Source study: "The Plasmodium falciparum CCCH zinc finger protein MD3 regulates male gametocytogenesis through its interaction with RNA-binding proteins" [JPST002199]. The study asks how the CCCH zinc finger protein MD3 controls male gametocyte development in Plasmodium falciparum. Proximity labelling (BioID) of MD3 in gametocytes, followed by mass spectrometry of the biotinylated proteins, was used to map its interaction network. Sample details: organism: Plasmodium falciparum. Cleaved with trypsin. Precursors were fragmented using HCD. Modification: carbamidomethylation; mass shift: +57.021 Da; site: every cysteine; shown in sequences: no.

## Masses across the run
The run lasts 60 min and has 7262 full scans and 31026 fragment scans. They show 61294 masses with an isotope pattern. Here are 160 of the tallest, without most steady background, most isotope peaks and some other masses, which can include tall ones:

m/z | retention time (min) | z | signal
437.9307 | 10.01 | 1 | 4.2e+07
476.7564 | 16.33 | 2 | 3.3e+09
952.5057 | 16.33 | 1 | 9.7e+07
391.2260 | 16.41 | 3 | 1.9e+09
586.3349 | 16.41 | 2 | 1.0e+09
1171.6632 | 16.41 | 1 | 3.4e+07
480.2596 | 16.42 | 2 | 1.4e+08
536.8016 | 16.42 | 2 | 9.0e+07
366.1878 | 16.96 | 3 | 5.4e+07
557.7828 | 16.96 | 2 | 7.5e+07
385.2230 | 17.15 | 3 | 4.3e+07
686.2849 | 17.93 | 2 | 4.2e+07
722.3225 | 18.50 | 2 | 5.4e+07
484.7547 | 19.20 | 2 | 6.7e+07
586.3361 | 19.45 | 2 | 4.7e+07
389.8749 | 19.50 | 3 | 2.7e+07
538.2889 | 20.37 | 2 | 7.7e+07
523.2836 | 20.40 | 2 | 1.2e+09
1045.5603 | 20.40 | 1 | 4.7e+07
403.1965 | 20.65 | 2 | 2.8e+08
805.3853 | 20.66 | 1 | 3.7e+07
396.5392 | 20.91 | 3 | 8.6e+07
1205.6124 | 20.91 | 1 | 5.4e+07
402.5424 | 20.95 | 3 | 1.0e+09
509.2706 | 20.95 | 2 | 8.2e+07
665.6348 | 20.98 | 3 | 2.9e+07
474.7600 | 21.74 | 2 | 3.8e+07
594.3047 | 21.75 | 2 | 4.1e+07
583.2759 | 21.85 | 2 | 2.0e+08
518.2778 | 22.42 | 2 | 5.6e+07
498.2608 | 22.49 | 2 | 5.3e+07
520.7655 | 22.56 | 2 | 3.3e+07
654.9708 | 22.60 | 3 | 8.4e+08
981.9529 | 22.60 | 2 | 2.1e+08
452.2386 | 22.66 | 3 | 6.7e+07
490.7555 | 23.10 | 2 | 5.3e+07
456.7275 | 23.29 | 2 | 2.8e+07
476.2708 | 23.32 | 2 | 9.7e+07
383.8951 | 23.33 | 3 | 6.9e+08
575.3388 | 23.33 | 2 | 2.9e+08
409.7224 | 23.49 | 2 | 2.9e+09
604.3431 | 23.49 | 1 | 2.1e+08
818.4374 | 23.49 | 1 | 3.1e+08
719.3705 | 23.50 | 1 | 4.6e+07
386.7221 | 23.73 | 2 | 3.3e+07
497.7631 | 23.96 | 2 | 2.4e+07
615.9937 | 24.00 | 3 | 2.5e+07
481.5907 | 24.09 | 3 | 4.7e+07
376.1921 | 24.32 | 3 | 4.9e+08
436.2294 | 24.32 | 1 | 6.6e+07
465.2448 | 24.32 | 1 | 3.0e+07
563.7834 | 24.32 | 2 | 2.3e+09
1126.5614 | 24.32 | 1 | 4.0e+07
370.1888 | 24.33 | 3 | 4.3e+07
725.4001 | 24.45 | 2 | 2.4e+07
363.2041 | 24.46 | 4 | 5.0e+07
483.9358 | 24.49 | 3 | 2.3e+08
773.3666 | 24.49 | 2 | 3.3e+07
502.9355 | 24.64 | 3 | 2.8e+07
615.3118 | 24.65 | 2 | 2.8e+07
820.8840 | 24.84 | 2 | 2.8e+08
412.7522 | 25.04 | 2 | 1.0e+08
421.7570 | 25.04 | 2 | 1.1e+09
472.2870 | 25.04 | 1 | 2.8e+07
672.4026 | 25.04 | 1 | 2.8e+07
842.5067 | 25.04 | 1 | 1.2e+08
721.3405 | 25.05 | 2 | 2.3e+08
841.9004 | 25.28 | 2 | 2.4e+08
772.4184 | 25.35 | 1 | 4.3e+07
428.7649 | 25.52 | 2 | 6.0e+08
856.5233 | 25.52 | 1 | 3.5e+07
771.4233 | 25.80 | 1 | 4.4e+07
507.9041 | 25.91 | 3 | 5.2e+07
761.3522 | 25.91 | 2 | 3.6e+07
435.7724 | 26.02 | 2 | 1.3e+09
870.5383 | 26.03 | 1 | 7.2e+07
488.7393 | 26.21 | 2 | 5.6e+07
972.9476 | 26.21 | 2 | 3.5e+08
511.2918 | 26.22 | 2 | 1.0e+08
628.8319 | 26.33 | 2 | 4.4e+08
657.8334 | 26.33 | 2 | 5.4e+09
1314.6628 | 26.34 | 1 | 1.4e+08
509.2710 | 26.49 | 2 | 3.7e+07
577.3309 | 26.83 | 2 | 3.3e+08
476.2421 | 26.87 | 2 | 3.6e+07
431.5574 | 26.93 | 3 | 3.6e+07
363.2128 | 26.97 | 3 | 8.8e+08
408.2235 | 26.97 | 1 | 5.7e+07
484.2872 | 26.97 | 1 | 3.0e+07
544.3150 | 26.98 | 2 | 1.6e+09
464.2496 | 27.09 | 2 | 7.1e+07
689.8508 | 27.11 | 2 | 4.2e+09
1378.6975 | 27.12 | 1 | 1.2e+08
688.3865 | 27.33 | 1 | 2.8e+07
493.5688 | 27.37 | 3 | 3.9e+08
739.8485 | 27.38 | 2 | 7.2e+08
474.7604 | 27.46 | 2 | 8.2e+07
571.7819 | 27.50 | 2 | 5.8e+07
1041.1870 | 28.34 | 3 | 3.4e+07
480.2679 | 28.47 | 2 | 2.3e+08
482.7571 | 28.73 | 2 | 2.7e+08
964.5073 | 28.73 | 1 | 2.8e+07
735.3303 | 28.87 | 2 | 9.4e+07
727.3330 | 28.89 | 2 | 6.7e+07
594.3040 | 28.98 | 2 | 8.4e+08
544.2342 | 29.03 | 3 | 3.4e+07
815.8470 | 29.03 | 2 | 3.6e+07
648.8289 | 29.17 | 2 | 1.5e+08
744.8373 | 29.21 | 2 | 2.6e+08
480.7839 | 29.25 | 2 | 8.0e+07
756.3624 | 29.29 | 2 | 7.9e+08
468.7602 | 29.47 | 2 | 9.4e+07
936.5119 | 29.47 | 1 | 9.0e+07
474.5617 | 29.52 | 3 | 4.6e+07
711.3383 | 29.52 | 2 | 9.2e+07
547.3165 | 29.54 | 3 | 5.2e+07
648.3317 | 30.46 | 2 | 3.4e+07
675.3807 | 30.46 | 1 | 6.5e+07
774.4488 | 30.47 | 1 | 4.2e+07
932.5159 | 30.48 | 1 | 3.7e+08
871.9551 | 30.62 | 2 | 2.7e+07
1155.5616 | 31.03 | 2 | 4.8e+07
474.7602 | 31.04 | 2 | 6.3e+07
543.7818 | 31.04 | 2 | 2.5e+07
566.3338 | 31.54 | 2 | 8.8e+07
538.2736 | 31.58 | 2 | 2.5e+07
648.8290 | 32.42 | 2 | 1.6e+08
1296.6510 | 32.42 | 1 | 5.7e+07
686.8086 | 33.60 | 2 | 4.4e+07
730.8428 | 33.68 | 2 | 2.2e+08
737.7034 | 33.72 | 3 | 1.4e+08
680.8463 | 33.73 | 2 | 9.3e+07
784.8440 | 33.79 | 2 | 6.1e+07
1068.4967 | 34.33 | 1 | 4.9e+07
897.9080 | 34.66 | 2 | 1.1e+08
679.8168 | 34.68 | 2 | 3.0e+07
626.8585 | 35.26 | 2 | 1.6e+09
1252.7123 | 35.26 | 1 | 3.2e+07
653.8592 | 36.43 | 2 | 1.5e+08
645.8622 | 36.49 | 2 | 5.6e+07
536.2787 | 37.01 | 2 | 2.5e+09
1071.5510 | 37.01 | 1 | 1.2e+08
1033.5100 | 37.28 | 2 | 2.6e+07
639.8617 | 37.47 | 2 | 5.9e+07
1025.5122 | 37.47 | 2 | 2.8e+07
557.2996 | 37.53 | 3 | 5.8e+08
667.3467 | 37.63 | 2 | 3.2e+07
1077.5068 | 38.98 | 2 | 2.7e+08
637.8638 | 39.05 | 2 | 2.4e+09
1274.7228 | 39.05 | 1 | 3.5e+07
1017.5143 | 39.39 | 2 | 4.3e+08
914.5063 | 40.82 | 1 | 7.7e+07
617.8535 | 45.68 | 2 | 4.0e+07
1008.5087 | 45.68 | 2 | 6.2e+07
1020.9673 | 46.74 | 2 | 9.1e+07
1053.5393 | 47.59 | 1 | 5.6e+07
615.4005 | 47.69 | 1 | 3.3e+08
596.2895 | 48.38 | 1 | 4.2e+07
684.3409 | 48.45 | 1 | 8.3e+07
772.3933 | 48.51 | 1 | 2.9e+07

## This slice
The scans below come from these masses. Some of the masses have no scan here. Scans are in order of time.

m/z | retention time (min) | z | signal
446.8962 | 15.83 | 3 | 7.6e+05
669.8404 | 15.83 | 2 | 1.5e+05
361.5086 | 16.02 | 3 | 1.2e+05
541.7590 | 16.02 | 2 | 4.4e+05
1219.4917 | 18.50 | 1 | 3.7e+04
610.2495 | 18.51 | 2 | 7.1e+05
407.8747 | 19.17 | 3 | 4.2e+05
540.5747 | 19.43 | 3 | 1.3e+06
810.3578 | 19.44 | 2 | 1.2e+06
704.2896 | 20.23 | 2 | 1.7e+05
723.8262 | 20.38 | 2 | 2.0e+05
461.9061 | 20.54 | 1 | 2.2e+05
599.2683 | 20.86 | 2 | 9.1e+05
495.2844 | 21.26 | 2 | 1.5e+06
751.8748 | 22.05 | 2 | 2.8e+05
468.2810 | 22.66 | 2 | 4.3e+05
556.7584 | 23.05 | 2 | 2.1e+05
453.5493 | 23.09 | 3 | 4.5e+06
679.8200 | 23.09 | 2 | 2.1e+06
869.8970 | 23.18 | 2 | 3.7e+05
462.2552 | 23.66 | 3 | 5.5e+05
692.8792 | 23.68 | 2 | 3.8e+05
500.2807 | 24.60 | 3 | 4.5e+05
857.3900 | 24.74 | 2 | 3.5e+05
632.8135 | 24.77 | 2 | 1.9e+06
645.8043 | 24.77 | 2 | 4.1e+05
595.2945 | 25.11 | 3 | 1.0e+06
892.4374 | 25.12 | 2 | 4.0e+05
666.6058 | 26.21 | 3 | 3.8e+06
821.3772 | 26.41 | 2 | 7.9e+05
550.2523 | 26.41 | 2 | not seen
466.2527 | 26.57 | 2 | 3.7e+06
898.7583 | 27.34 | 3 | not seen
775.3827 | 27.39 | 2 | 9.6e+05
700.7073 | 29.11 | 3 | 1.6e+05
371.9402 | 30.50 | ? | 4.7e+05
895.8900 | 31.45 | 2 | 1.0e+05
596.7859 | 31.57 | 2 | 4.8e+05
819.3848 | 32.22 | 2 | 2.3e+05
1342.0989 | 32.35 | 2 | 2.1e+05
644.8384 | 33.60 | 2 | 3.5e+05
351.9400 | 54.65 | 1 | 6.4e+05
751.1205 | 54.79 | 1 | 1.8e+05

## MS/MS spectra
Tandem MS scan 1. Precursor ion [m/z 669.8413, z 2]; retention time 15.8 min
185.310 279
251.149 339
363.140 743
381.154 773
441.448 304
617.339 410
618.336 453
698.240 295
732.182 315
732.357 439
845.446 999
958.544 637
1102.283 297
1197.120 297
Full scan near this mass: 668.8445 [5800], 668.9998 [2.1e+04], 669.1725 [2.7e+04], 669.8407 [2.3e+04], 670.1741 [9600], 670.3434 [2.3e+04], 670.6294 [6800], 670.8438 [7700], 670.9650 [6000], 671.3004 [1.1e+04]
What it could be: {"NEHIIDEANRK": 0.90}
Identified fragments: [(251.149, "HI internal"), (363.140, "b3-H2O"), (381.154, "b3"), (617.339, "y5"), (732.357, "y6"), (845.446, "y7"), (958.544, "y8")]

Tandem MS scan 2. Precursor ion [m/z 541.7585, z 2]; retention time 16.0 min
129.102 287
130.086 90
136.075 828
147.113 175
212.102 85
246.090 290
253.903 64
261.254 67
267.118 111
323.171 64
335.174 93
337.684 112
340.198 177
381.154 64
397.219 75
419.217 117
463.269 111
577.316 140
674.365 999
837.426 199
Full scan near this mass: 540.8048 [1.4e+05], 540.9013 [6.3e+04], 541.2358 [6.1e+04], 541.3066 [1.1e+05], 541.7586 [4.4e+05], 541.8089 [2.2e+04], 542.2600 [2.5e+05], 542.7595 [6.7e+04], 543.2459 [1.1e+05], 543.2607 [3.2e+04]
What it could be: {"GGMYPNKGMK": 0.99}
Identified fragments: [(129.102, "y1-H2O"), (130.086, "y1-NH3"), (136.075, "immonium Y"), (147.113, "y1"), (212.102, "PN internal"), (246.090, "b3"), (335.174, "y3"), (337.684, "y6++"), (340.198, "PNK internal"), (397.219, "PNKG internal"), (419.217, "y7++"), (463.269, "y4"), (577.316, "y5"), (674.365, "y6"), (837.426, "y7")]

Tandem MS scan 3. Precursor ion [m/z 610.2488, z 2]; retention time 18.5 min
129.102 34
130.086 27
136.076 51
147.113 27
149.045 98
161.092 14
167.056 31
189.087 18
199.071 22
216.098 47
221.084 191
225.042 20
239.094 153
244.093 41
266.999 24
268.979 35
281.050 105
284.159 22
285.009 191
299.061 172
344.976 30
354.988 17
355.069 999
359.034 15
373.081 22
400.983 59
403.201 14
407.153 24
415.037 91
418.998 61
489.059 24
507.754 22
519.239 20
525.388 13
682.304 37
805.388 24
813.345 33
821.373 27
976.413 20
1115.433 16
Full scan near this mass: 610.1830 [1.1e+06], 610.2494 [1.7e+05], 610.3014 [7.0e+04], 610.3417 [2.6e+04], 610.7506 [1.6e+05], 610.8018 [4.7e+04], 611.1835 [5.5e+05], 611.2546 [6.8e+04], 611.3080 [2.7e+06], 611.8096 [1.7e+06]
What it could be: {"NEYMYNEEK": 0.90}
Identified fragments: [(129.102, "y1-H2O"), (130.086, "y1-NH3"), (136.076, "immonium Y"), (147.113, "y1"), (216.098, "a2"), (244.093, "b2"), (407.153, "b3"), (519.239, "y4"), (682.304, "y5"), (813.345, "y6"), (976.413, "y7")]

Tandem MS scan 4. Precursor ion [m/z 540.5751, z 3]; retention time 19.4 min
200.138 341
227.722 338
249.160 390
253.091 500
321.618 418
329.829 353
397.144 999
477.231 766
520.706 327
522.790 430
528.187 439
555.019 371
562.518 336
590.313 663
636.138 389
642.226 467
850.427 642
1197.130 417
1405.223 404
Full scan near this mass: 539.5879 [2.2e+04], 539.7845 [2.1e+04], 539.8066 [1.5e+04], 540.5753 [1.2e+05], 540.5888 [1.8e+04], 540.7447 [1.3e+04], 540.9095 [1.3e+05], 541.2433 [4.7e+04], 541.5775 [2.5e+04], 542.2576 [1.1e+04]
What it could be: {"DHSGMNQPYIDSQK": 0.99}
Identified fragments: [(253.091, "b2"), (321.618, "b6++"), (397.144, "b4"), (477.231, "y4"), (528.187, "b5"), (590.313, "y5"), (642.226, "b6"), (850.427, "y7")]

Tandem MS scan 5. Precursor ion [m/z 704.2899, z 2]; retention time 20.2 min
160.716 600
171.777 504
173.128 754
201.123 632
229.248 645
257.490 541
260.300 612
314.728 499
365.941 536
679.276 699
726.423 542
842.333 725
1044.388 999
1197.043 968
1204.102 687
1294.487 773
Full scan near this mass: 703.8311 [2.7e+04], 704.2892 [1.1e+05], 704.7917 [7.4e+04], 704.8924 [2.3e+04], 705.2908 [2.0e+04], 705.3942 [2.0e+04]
What it could be: {"ISYDSYCEQDK": 0.99}
Identified fragments: [(173.128, "a2"), (201.123, "b2"), (679.276, "y5"), (842.333, "y6"), (1044.388, "y8"), (1294.487, "y10")]

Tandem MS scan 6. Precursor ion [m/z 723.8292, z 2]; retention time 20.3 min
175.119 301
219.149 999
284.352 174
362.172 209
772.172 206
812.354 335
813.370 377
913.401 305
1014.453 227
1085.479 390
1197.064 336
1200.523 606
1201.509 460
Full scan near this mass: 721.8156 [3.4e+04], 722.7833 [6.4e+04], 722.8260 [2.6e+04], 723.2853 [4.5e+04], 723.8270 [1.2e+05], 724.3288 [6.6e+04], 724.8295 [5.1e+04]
What it could be: {"FVDATTGNTYSDR": 0.99}
Identified fragments: [(175.119, "y1"), (219.149, "a2"), (362.172, "b3"), (812.354, "y7"), (913.401, "y8"), (1014.453, "y9"), (1085.479, "y10"), (1200.523, "y11")]

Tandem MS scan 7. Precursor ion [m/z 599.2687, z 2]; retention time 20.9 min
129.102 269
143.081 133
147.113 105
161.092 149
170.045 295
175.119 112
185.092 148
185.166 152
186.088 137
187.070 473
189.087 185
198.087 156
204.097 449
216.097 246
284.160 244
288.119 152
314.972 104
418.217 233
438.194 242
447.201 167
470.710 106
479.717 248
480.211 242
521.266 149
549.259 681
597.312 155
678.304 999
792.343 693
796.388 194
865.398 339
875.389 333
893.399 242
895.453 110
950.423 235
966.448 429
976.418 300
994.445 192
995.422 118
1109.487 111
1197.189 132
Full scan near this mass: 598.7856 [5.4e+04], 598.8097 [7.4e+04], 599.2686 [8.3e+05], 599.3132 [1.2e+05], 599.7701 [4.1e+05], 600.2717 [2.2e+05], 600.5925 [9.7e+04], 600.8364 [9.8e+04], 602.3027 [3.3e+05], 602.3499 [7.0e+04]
What it could be: {"RNFMENTTNA": 0.99}
Identified fragments: [(186.088, "y2-H2O"), (187.070, "y2-NH3"), (198.087, "NT-H2O internal"), (204.097, "y2"), (216.097, "NT internal"), (288.119, "y3-NH3"), (418.217, "b3"), (438.194, "b7-H2O++"), (447.201, "b7++"), (521.266, "a4"), (549.259, "b4"), (678.304, "b5"), (792.343, "b6"), (865.398, "a7"), (875.389, "b7-H2O"), (893.399, "b7"), (966.448, "a8"), (976.418, "b8-H2O"), (994.445, "b8")]

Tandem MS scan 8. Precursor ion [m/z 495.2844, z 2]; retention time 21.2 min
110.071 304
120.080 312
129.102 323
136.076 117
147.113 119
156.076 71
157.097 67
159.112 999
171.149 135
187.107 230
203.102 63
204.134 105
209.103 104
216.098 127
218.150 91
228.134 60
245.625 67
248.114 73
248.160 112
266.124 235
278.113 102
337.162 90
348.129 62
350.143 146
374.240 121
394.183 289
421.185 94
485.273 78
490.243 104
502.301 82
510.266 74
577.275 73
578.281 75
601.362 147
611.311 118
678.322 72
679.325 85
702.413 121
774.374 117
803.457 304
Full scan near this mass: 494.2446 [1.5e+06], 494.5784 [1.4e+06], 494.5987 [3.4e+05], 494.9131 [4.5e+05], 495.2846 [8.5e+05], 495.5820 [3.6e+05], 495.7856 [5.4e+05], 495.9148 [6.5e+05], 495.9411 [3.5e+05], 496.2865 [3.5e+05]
What it could be: {"SVTTVQGLGK": 0.99}
Identified fragments: [(129.102, "y1-H2O"), (147.113, "y1"), (159.112, "a2"), (187.107, "b2"), (204.134, "y2"), (228.134, "GLG internal"), (374.240, "y4"), (485.273, "y5-NH3"), (502.301, "y5"), (601.362, "y6"), (702.413, "y7"), (803.457, "y8")]

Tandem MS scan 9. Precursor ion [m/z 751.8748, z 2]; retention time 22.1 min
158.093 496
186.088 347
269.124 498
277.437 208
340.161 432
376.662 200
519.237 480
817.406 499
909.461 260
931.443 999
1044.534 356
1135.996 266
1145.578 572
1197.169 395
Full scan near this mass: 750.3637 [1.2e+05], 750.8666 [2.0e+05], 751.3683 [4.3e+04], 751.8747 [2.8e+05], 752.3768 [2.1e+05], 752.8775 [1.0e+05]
What it could be: {"NATATINGLQGGEEK": 0.90}
Identified fragments: [(158.093, "a2"), (186.088, "b2"), (269.124, "b3-H2O"), (340.161, "b4-H2O"), (519.237, "y5"), (817.406, "y8"), (931.443, "y9"), (1044.534, "y10"), (1145.578, "y11")]

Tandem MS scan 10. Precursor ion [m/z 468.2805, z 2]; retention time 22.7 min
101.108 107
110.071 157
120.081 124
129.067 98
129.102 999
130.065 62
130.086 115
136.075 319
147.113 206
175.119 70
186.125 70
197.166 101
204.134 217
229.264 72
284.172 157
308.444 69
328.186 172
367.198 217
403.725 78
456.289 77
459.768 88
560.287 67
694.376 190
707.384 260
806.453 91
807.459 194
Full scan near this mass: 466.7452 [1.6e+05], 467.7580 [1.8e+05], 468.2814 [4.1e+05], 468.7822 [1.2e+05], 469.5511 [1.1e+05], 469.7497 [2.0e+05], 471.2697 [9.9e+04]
What it could be: {"KLDVIYGK": 0.99}
Identified fragments: [(101.108, "a1"), (129.102, "y1-H2O"), (130.086, "y1-NH3"), (136.075, "immonium Y"), (147.113, "y1"), (186.125, "y2-H2O"), (204.134, "y2"), (328.186, "LDV internal"), (367.198, "y3"), (459.768, "prec-NH3++"), (694.376, "y6"), (807.459, "y7")]

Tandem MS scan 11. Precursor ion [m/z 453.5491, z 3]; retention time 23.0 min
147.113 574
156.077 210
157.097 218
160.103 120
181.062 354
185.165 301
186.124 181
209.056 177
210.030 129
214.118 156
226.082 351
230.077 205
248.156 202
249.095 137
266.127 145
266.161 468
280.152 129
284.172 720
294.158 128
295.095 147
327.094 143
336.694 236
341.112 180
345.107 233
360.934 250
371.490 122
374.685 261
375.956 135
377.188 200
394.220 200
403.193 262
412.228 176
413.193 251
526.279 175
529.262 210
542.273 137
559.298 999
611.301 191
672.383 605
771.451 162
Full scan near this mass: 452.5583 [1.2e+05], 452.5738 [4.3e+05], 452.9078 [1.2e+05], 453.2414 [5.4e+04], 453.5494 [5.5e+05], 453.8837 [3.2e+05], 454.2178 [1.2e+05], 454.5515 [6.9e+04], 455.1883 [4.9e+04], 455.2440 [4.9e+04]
What it could be: {"ENDDNVLFQHK": 0.99}
Identified fragments: [(147.113, "y1"), (186.124, "NV-CO internal"), (214.118, "NV internal"), (226.082, "b2-H2O"), (230.077, "ND internal"), (266.127, "QH internal"), (266.161, "y2-H2O"), (280.152, "y4++"), (284.172, "y2"), (336.694, "y5++"), (341.112, "b3-H2O"), (345.107, "NDD internal"), (394.220, "y3-H2O"), (412.228, "y3"), (413.193, "FQH internal"), (526.279, "LFQH internal"), (542.273, "y4-NH3"), (559.298, "y4"), (672.383, "y5"), (771.451, "y6")]

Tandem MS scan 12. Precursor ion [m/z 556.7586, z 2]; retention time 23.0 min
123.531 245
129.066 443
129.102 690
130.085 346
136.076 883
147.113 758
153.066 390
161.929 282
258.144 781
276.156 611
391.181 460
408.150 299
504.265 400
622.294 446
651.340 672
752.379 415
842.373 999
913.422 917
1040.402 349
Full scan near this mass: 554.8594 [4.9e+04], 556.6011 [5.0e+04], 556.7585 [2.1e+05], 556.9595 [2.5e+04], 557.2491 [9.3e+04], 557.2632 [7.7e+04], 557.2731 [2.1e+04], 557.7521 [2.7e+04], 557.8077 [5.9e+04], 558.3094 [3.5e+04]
What it could be: {"EGSSTFLDEK": 0.99}
Identified fragments: [(129.102, "y1-H2O"), (130.085, "y1-NH3"), (147.113, "y1"), (258.144, "y2-H2O"), (276.156, "y2"), (391.181, "y3"), (504.265, "y4"), (651.340, "y5"), (752.379, "y6")]

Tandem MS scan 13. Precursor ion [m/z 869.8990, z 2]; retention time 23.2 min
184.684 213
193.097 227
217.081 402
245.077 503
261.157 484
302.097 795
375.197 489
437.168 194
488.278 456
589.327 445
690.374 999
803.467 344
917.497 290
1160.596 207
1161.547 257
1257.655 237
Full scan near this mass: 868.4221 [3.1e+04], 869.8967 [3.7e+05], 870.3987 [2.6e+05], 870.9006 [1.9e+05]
What it could be: {"DEGYNNENITTLNNK": 0.99}
Identified fragments: [(217.081, "a2"), (245.077, "b2"), (261.157, "y2"), (302.097, "b3"), (375.197, "y3"), (488.278, "y4"), (589.327, "y5"), (690.374, "y6"), (803.467, "y7"), (917.497, "y8"), (1160.596, "y10")]

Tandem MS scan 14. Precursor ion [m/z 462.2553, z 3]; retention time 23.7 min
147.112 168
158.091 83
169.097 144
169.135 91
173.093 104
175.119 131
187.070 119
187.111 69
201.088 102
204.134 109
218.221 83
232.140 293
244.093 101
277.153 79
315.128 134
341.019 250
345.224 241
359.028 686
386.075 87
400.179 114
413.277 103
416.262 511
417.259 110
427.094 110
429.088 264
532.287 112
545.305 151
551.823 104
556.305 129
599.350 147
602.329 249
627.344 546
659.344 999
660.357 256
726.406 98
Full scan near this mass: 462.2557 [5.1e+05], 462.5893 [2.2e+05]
What it could be: {"KVNVDAVGGEALGR": 0.99}
Identified fragments: [(158.091, "y1-NH3"), (173.093, "EA-CO internal"), (175.119, "y1"), (187.070, "DA internal"), (201.088, "EA internal"), (232.140, "y2"), (244.093, "GGE internal"), (315.128, "GGEA internal"), (345.224, "y3"), (400.179, "NVDA internal"), (416.262, "y4"), (545.305, "y5"), (556.305, "b5"), (599.350, "a6"), (602.329, "y6"), (627.344, "b6"), (659.344, "y7"), (726.406, "b7")]

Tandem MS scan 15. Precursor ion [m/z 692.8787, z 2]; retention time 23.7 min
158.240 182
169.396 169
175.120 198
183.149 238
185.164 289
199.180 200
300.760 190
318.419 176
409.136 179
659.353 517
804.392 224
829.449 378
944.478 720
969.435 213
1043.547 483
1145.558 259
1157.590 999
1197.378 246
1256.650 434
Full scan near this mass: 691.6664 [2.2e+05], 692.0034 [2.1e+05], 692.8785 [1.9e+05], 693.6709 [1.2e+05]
What it could be: {"KVNVDAVGGEALGR": 0.99}
Identified fragments: [(175.120, "y1"), (659.353, "y7"), (829.449, "y9"), (944.478, "y10"), (1043.547, "y11"), (1157.590, "y12"), (1256.650, "y13")]

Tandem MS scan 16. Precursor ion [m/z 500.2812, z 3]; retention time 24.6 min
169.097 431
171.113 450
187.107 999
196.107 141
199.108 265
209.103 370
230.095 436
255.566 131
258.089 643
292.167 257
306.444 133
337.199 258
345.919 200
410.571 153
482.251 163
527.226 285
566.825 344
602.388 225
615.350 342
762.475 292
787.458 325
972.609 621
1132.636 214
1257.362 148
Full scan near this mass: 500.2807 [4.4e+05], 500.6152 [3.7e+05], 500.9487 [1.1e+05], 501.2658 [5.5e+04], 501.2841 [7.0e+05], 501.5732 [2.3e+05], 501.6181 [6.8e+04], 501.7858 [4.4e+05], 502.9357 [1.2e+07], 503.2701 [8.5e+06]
What it could be: {"TPAPCPLSTKVTVK": 0.90}
Identified fragments: [(171.113, "a2"), (199.108, "b2"), (410.571, "y11+++"), (527.226, "b5"), (566.825, "y10++"), (615.350, "y11++"), (762.475, "y7"), (972.609, "y9"), (1132.636, "y10")]

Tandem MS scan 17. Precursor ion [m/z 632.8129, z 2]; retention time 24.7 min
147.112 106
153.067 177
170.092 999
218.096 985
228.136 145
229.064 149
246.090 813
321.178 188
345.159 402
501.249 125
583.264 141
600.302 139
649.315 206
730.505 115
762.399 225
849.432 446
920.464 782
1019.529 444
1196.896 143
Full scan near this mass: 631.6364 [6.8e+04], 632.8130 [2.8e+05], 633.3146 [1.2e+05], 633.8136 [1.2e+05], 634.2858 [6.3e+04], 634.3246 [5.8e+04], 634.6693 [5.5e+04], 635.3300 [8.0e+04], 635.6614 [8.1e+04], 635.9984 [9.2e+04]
What it could be: {"NMVASINDVSSK": 0.99}
Identified fragments: [(147.112, "y1"), (218.096, "a2"), (228.136, "IN internal"), (229.064, "b2-NH3"), (246.090, "b2"), (321.178, "y3"), (345.159, "b3"), (649.315, "y6"), (762.399, "y7"), (849.432, "y8"), (920.464, "y9"), (1019.529, "y10")]

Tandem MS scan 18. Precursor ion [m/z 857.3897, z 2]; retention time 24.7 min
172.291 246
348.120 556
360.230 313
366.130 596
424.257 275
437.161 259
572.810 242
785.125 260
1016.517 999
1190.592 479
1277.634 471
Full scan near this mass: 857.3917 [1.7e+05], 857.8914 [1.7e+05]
What it could be: {"DSYASSSPSMNNINVK": 0.90}
Identified fragments: [(348.120, "b3-H2O"), (360.230, "y3"), (366.130, "b3"), (437.161, "b4"), (1016.517, "y9"), (1190.592, "y11"), (1277.634, "y12")]

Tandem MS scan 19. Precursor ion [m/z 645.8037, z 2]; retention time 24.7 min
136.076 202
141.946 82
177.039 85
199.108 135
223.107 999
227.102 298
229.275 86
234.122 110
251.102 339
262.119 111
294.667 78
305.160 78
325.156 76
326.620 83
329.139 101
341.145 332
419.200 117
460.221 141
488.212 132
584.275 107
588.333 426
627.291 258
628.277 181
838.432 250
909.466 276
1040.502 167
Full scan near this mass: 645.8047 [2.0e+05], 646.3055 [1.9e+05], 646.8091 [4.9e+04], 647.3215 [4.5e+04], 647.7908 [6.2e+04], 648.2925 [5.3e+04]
What it could be: {"SYMASYPSSGIK": 0.90}
Identified fragments: [(136.076, "immonium Y"), (223.107, "a2"), (251.102, "b2"), (294.667, "y6++"), (588.333, "y6"), (838.432, "y8"), (909.466, "y9"), (1040.502, "y10")]

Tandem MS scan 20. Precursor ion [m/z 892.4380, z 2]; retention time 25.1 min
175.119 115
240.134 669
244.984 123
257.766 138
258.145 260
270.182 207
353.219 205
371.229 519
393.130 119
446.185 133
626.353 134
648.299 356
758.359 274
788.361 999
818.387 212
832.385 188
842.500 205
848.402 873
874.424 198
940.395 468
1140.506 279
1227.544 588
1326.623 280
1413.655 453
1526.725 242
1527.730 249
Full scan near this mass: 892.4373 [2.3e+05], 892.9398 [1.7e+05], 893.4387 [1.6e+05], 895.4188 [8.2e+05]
What it could be: {"EKLSVSSIYEGSNNEK": 0.90}
Identified fragments: [(240.134, "b2-H2O"), (258.145, "b2"), (353.219, "b3-H2O"), (371.229, "b3"), (626.353, "b6-H2O"), (648.299, "y6"), (940.395, "y8"), (1140.506, "y10"), (1227.544, "y11"), (1326.623, "y12"), (1413.655, "y13"), (1526.725, "y14"), (1527.730, "y14 isotope")]

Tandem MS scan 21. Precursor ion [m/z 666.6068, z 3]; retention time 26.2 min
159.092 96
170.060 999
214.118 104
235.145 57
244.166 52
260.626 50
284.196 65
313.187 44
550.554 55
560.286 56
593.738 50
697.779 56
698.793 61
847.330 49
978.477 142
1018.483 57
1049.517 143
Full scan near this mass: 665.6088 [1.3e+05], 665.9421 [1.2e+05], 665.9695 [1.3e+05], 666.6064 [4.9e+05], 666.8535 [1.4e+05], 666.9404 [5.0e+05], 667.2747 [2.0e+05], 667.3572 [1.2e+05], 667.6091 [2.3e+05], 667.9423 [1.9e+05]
What it could be: unassigned

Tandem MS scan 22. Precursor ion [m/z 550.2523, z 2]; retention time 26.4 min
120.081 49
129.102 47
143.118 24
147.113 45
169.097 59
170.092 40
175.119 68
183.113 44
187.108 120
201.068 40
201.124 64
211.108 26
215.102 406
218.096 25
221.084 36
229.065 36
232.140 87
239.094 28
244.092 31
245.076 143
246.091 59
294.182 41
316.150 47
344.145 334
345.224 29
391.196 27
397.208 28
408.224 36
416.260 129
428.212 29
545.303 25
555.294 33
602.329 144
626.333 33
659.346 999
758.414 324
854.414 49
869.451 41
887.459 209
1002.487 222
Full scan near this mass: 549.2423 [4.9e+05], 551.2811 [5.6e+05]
What it could be: {"MNNNAFNFK": 0.90}
Identified fragments: [(120.081, "immonium F"), (129.102, "y1-H2O"), (147.113, "y1"), (218.096, "a2"), (229.065, "b2-NH3"), (246.091, "b2"), (294.182, "y2"), (391.196, "y3-NH3"), (408.224, "y3"), (555.294, "y4"), (626.333, "y5"), (854.414, "y7")]

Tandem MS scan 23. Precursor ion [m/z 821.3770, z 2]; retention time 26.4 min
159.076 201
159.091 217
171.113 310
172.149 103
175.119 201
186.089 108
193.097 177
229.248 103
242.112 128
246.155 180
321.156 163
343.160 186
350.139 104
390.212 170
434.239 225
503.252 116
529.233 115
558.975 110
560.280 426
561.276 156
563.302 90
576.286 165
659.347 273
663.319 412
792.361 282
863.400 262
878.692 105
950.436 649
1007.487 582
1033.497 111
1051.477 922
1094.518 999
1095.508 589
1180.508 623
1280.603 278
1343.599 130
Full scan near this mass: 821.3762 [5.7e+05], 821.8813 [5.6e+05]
What it could be: {"LGAGYETSAESWGTGR": 0.99}
Identified fragments: [(159.076, "SA internal"), (159.091, "immonium W"), (171.113, "b2"), (175.119, "y1"), (186.089, "GAG internal"), (390.212, "y4"), (576.286, "y5"), (663.319, "y6"), (792.361, "y7"), (863.400, "y8"), (950.436, "y9"), (1051.477, "y10"), (1180.508, "y11"), (1343.599, "y12")]

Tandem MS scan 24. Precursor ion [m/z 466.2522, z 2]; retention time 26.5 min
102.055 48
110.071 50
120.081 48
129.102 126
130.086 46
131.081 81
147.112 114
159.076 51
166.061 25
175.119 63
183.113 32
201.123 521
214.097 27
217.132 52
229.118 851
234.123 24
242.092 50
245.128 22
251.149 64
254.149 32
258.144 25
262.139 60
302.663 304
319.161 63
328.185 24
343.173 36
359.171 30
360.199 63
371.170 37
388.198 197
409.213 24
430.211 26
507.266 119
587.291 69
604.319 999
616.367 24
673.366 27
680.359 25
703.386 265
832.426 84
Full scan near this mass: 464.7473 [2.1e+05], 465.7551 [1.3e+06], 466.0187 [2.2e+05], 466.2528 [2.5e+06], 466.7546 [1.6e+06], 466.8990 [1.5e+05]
What it could be: {"VEVPFNAR": 0.99}
Identified fragments: [(102.055, "immonium E"), (120.081, "immonium F"), (175.119, "y1"), (201.123, "a2"), (217.132, "PF-CO internal"), (229.118, "b2"), (245.128, "PF internal"), (302.663, "y5++"), (328.185, "b3"), (343.173, "y3-NH3"), (359.171, "PFN internal"), (360.199, "y3"), (507.266, "y4"), (587.291, "y5-NH3"), (604.319, "y5"), (703.386, "y6"), (832.426, "y7")]

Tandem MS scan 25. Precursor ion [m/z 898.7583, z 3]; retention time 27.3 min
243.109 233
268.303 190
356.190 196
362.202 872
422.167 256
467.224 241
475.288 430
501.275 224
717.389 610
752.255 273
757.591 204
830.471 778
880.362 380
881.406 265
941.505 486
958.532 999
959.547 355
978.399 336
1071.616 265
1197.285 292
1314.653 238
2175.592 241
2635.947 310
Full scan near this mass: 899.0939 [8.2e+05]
What it could be: {"NKNYDNNDLDDTNSIQLNQISQK": 0.90}
Identified fragments: [(243.109, "NQ internal"), (356.190, "QLN internal"), (362.202, "y3"), (475.288, "y4"), (717.389, "y6"), (830.471, "y7"), (941.505, "y8-NH3"), (958.532, "y8"), (978.399, "b8"), (1071.616, "y9")]

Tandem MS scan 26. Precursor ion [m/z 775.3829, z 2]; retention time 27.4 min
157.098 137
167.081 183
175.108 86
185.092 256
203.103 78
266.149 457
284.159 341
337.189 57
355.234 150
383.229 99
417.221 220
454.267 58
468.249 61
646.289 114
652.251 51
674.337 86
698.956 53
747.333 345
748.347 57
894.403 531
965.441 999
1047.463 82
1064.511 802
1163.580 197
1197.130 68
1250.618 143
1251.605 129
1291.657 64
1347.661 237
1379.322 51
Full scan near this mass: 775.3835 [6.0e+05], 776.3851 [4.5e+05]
What it could be: {"TTPSVVAFTNDNQR": 0.99}
Identified fragments: [(175.108, "a2"), (185.092, "b2-H2O"), (203.103, "b2"), (266.149, "PSV-H2O internal"), (284.159, "PSV internal"), (383.229, "PSVV internal"), (417.221, "y3"), (454.267, "PSVVA internal"), (468.249, "b5-H2O"), (646.289, "y5"), (674.337, "y12++"), (747.333, "y6"), (894.403, "y7"), (965.441, "y8"), (1064.511, "y9"), (1163.580, "y10"), (1250.618, "y11"), (1347.661, "y12")]

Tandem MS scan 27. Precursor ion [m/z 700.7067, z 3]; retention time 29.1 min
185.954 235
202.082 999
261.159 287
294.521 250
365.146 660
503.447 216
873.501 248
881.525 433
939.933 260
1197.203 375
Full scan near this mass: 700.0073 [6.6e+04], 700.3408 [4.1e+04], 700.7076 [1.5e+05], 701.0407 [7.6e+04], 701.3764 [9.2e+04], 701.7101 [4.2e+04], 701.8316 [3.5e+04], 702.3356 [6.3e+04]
What it could be: {"SNYVIGELQSQPNPALKNK": 0.60, "something else": 0.40}
Identified fragments: [(202.082, "b2"), (261.159, "y2"), (365.146, "b3"), (881.525, "y8")]

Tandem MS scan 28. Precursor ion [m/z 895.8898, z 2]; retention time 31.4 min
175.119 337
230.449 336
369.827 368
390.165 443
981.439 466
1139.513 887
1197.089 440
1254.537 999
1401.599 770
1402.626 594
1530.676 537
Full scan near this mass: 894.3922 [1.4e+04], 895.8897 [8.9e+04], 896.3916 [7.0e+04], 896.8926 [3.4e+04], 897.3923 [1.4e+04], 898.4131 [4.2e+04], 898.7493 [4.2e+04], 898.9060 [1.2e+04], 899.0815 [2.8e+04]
What it could be: {"YPEFDGTTNETMMVR": 0.90}
Identified fragments: [(175.119, "y1"), (390.165, "b3"), (981.439, "y8"), (1139.513, "y10"), (1254.537, "y11"), (1401.599, "y12"), (1530.676, "y13")]

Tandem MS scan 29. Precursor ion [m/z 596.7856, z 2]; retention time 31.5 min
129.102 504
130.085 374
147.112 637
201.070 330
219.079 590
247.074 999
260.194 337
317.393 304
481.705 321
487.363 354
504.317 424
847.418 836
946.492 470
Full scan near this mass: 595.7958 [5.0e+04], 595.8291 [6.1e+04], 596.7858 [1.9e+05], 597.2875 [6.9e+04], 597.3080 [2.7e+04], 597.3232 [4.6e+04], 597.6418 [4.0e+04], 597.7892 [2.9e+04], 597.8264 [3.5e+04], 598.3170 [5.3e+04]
What it could be: {"MDVNDNPFIK": 0.99}
Identified fragments: [(129.102, "y1-H2O"), (130.085, "y1-NH3"), (147.112, "y1"), (219.079, "a2"), (247.074, "b2"), (260.194, "y2"), (504.317, "y4"), (847.418, "y7"), (946.492, "y8")]

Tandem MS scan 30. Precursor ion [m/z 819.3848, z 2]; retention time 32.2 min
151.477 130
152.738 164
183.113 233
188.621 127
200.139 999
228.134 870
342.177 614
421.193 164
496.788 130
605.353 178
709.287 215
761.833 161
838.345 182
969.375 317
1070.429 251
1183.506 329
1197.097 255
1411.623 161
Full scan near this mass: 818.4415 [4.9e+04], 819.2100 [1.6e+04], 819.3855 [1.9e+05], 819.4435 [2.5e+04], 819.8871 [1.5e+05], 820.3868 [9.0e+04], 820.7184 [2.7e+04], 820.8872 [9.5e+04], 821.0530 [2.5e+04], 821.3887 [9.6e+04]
What it could be: {"NINILTMESSNCNK": 0.99}
Identified fragments: [(200.139, "a2"), (228.134, "b2"), (342.177, "b3"), (421.193, "y3"), (709.287, "y6"), (838.345, "y7"), (969.375, "y8"), (1070.429, "y9"), (1183.506, "y10")]

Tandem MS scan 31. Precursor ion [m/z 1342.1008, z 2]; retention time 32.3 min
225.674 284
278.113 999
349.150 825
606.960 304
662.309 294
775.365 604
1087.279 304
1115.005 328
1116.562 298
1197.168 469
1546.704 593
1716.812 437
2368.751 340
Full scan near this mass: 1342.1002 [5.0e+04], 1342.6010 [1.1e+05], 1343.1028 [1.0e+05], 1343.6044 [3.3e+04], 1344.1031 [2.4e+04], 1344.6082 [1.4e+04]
What it could be: {"NYALEASSMGLSNNDNNISSQYYK": 0.90}
Identified fragments: [(278.113, "b2"), (349.150, "b3"), (662.309, "b6"), (775.365, "y6"), (1546.704, "y13"), (1716.812, "y15")]

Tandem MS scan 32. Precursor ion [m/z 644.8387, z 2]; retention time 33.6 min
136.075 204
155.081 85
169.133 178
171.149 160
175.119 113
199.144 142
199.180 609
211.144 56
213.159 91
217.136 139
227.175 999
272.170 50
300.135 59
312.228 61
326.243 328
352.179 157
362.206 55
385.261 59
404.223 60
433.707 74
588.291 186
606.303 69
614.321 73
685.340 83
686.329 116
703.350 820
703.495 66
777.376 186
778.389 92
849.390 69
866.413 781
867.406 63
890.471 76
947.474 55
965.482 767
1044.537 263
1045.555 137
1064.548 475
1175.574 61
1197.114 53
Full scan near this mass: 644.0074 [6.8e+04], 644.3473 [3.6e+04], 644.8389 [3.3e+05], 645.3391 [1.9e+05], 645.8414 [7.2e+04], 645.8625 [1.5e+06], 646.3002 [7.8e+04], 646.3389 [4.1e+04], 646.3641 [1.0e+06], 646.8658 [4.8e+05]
What it could be: {"IMGPIYNDIPR": 0.99}
Identified fragments: [(136.075, "immonium Y"), (175.119, "y1"), (217.136, "a2"), (272.170, "y2"), (385.261, "y3"), (588.291, "y10++"), (614.321, "y5"), (777.376, "y6"), (890.471, "y7"), (1044.537, "y9"), (1175.574, "y10")]

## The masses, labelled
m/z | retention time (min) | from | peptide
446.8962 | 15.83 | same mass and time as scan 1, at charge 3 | NEHIIDEANRK
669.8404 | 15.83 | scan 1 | NEHIIDEANRK
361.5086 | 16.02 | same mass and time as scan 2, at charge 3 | GGMYPNKGMK
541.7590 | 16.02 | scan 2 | GGMYPNKGMK
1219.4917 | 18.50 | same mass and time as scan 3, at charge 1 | NEYMYNEEK
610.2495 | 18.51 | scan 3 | NEYMYNEEK
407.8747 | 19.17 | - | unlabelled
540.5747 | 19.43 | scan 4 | DHSGMNQPYIDSQK
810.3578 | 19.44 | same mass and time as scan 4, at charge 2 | DHSGMNQPYIDSQK
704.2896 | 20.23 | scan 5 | ISYDSYCEQDK
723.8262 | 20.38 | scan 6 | FVDATTGNTYSDR
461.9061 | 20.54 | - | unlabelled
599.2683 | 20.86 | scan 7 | RNFMENTTNA
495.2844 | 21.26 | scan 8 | SVTTVQGLGK
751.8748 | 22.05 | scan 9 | NATATINGLQGGEEK
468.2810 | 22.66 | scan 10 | KLDVIYGK
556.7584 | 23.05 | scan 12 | EGSSTFLDEK
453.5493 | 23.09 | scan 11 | ENDDNVLFQHK
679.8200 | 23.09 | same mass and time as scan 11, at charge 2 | ENDDNVLFQHK
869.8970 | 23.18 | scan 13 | DEGYNNENITTLNNK
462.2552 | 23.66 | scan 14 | KVNVDAVGGEALGR
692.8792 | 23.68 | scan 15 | KVNVDAVGGEALGR
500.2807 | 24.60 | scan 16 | TPAPCPLSTKVTVK
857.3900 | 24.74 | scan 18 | DSYASSSPSMNNINVK
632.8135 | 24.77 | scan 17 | NMVASINDVSSK
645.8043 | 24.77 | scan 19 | SYMASYPSSGIK
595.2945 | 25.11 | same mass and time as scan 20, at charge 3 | EKLSVSSIYEGSNNEK
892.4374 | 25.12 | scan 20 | EKLSVSSIYEGSNNEK
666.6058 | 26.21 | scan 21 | unlabelled
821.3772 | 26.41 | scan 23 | LGAGYETSAESWGTGR
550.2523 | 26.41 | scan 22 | MNNNAFNFK
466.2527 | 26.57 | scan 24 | VEVPFNAR
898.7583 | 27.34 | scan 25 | NKNYDNNDLDDTNSIQLNQISQK
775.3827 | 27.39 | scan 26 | TTPSVVAFTNDNQR
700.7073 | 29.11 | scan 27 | SNYVIGELQSQPNPALKNK (uncertain)
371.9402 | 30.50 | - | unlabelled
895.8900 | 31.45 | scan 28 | YPEFDGTTNETMMVR
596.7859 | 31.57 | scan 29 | MDVNDNPFIK
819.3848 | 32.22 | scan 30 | NINILTMESSNCNK
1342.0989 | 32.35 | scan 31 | NYALEASSMGLSNNDNNISSQYYK
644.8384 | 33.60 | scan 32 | IMGPIYNDIPR
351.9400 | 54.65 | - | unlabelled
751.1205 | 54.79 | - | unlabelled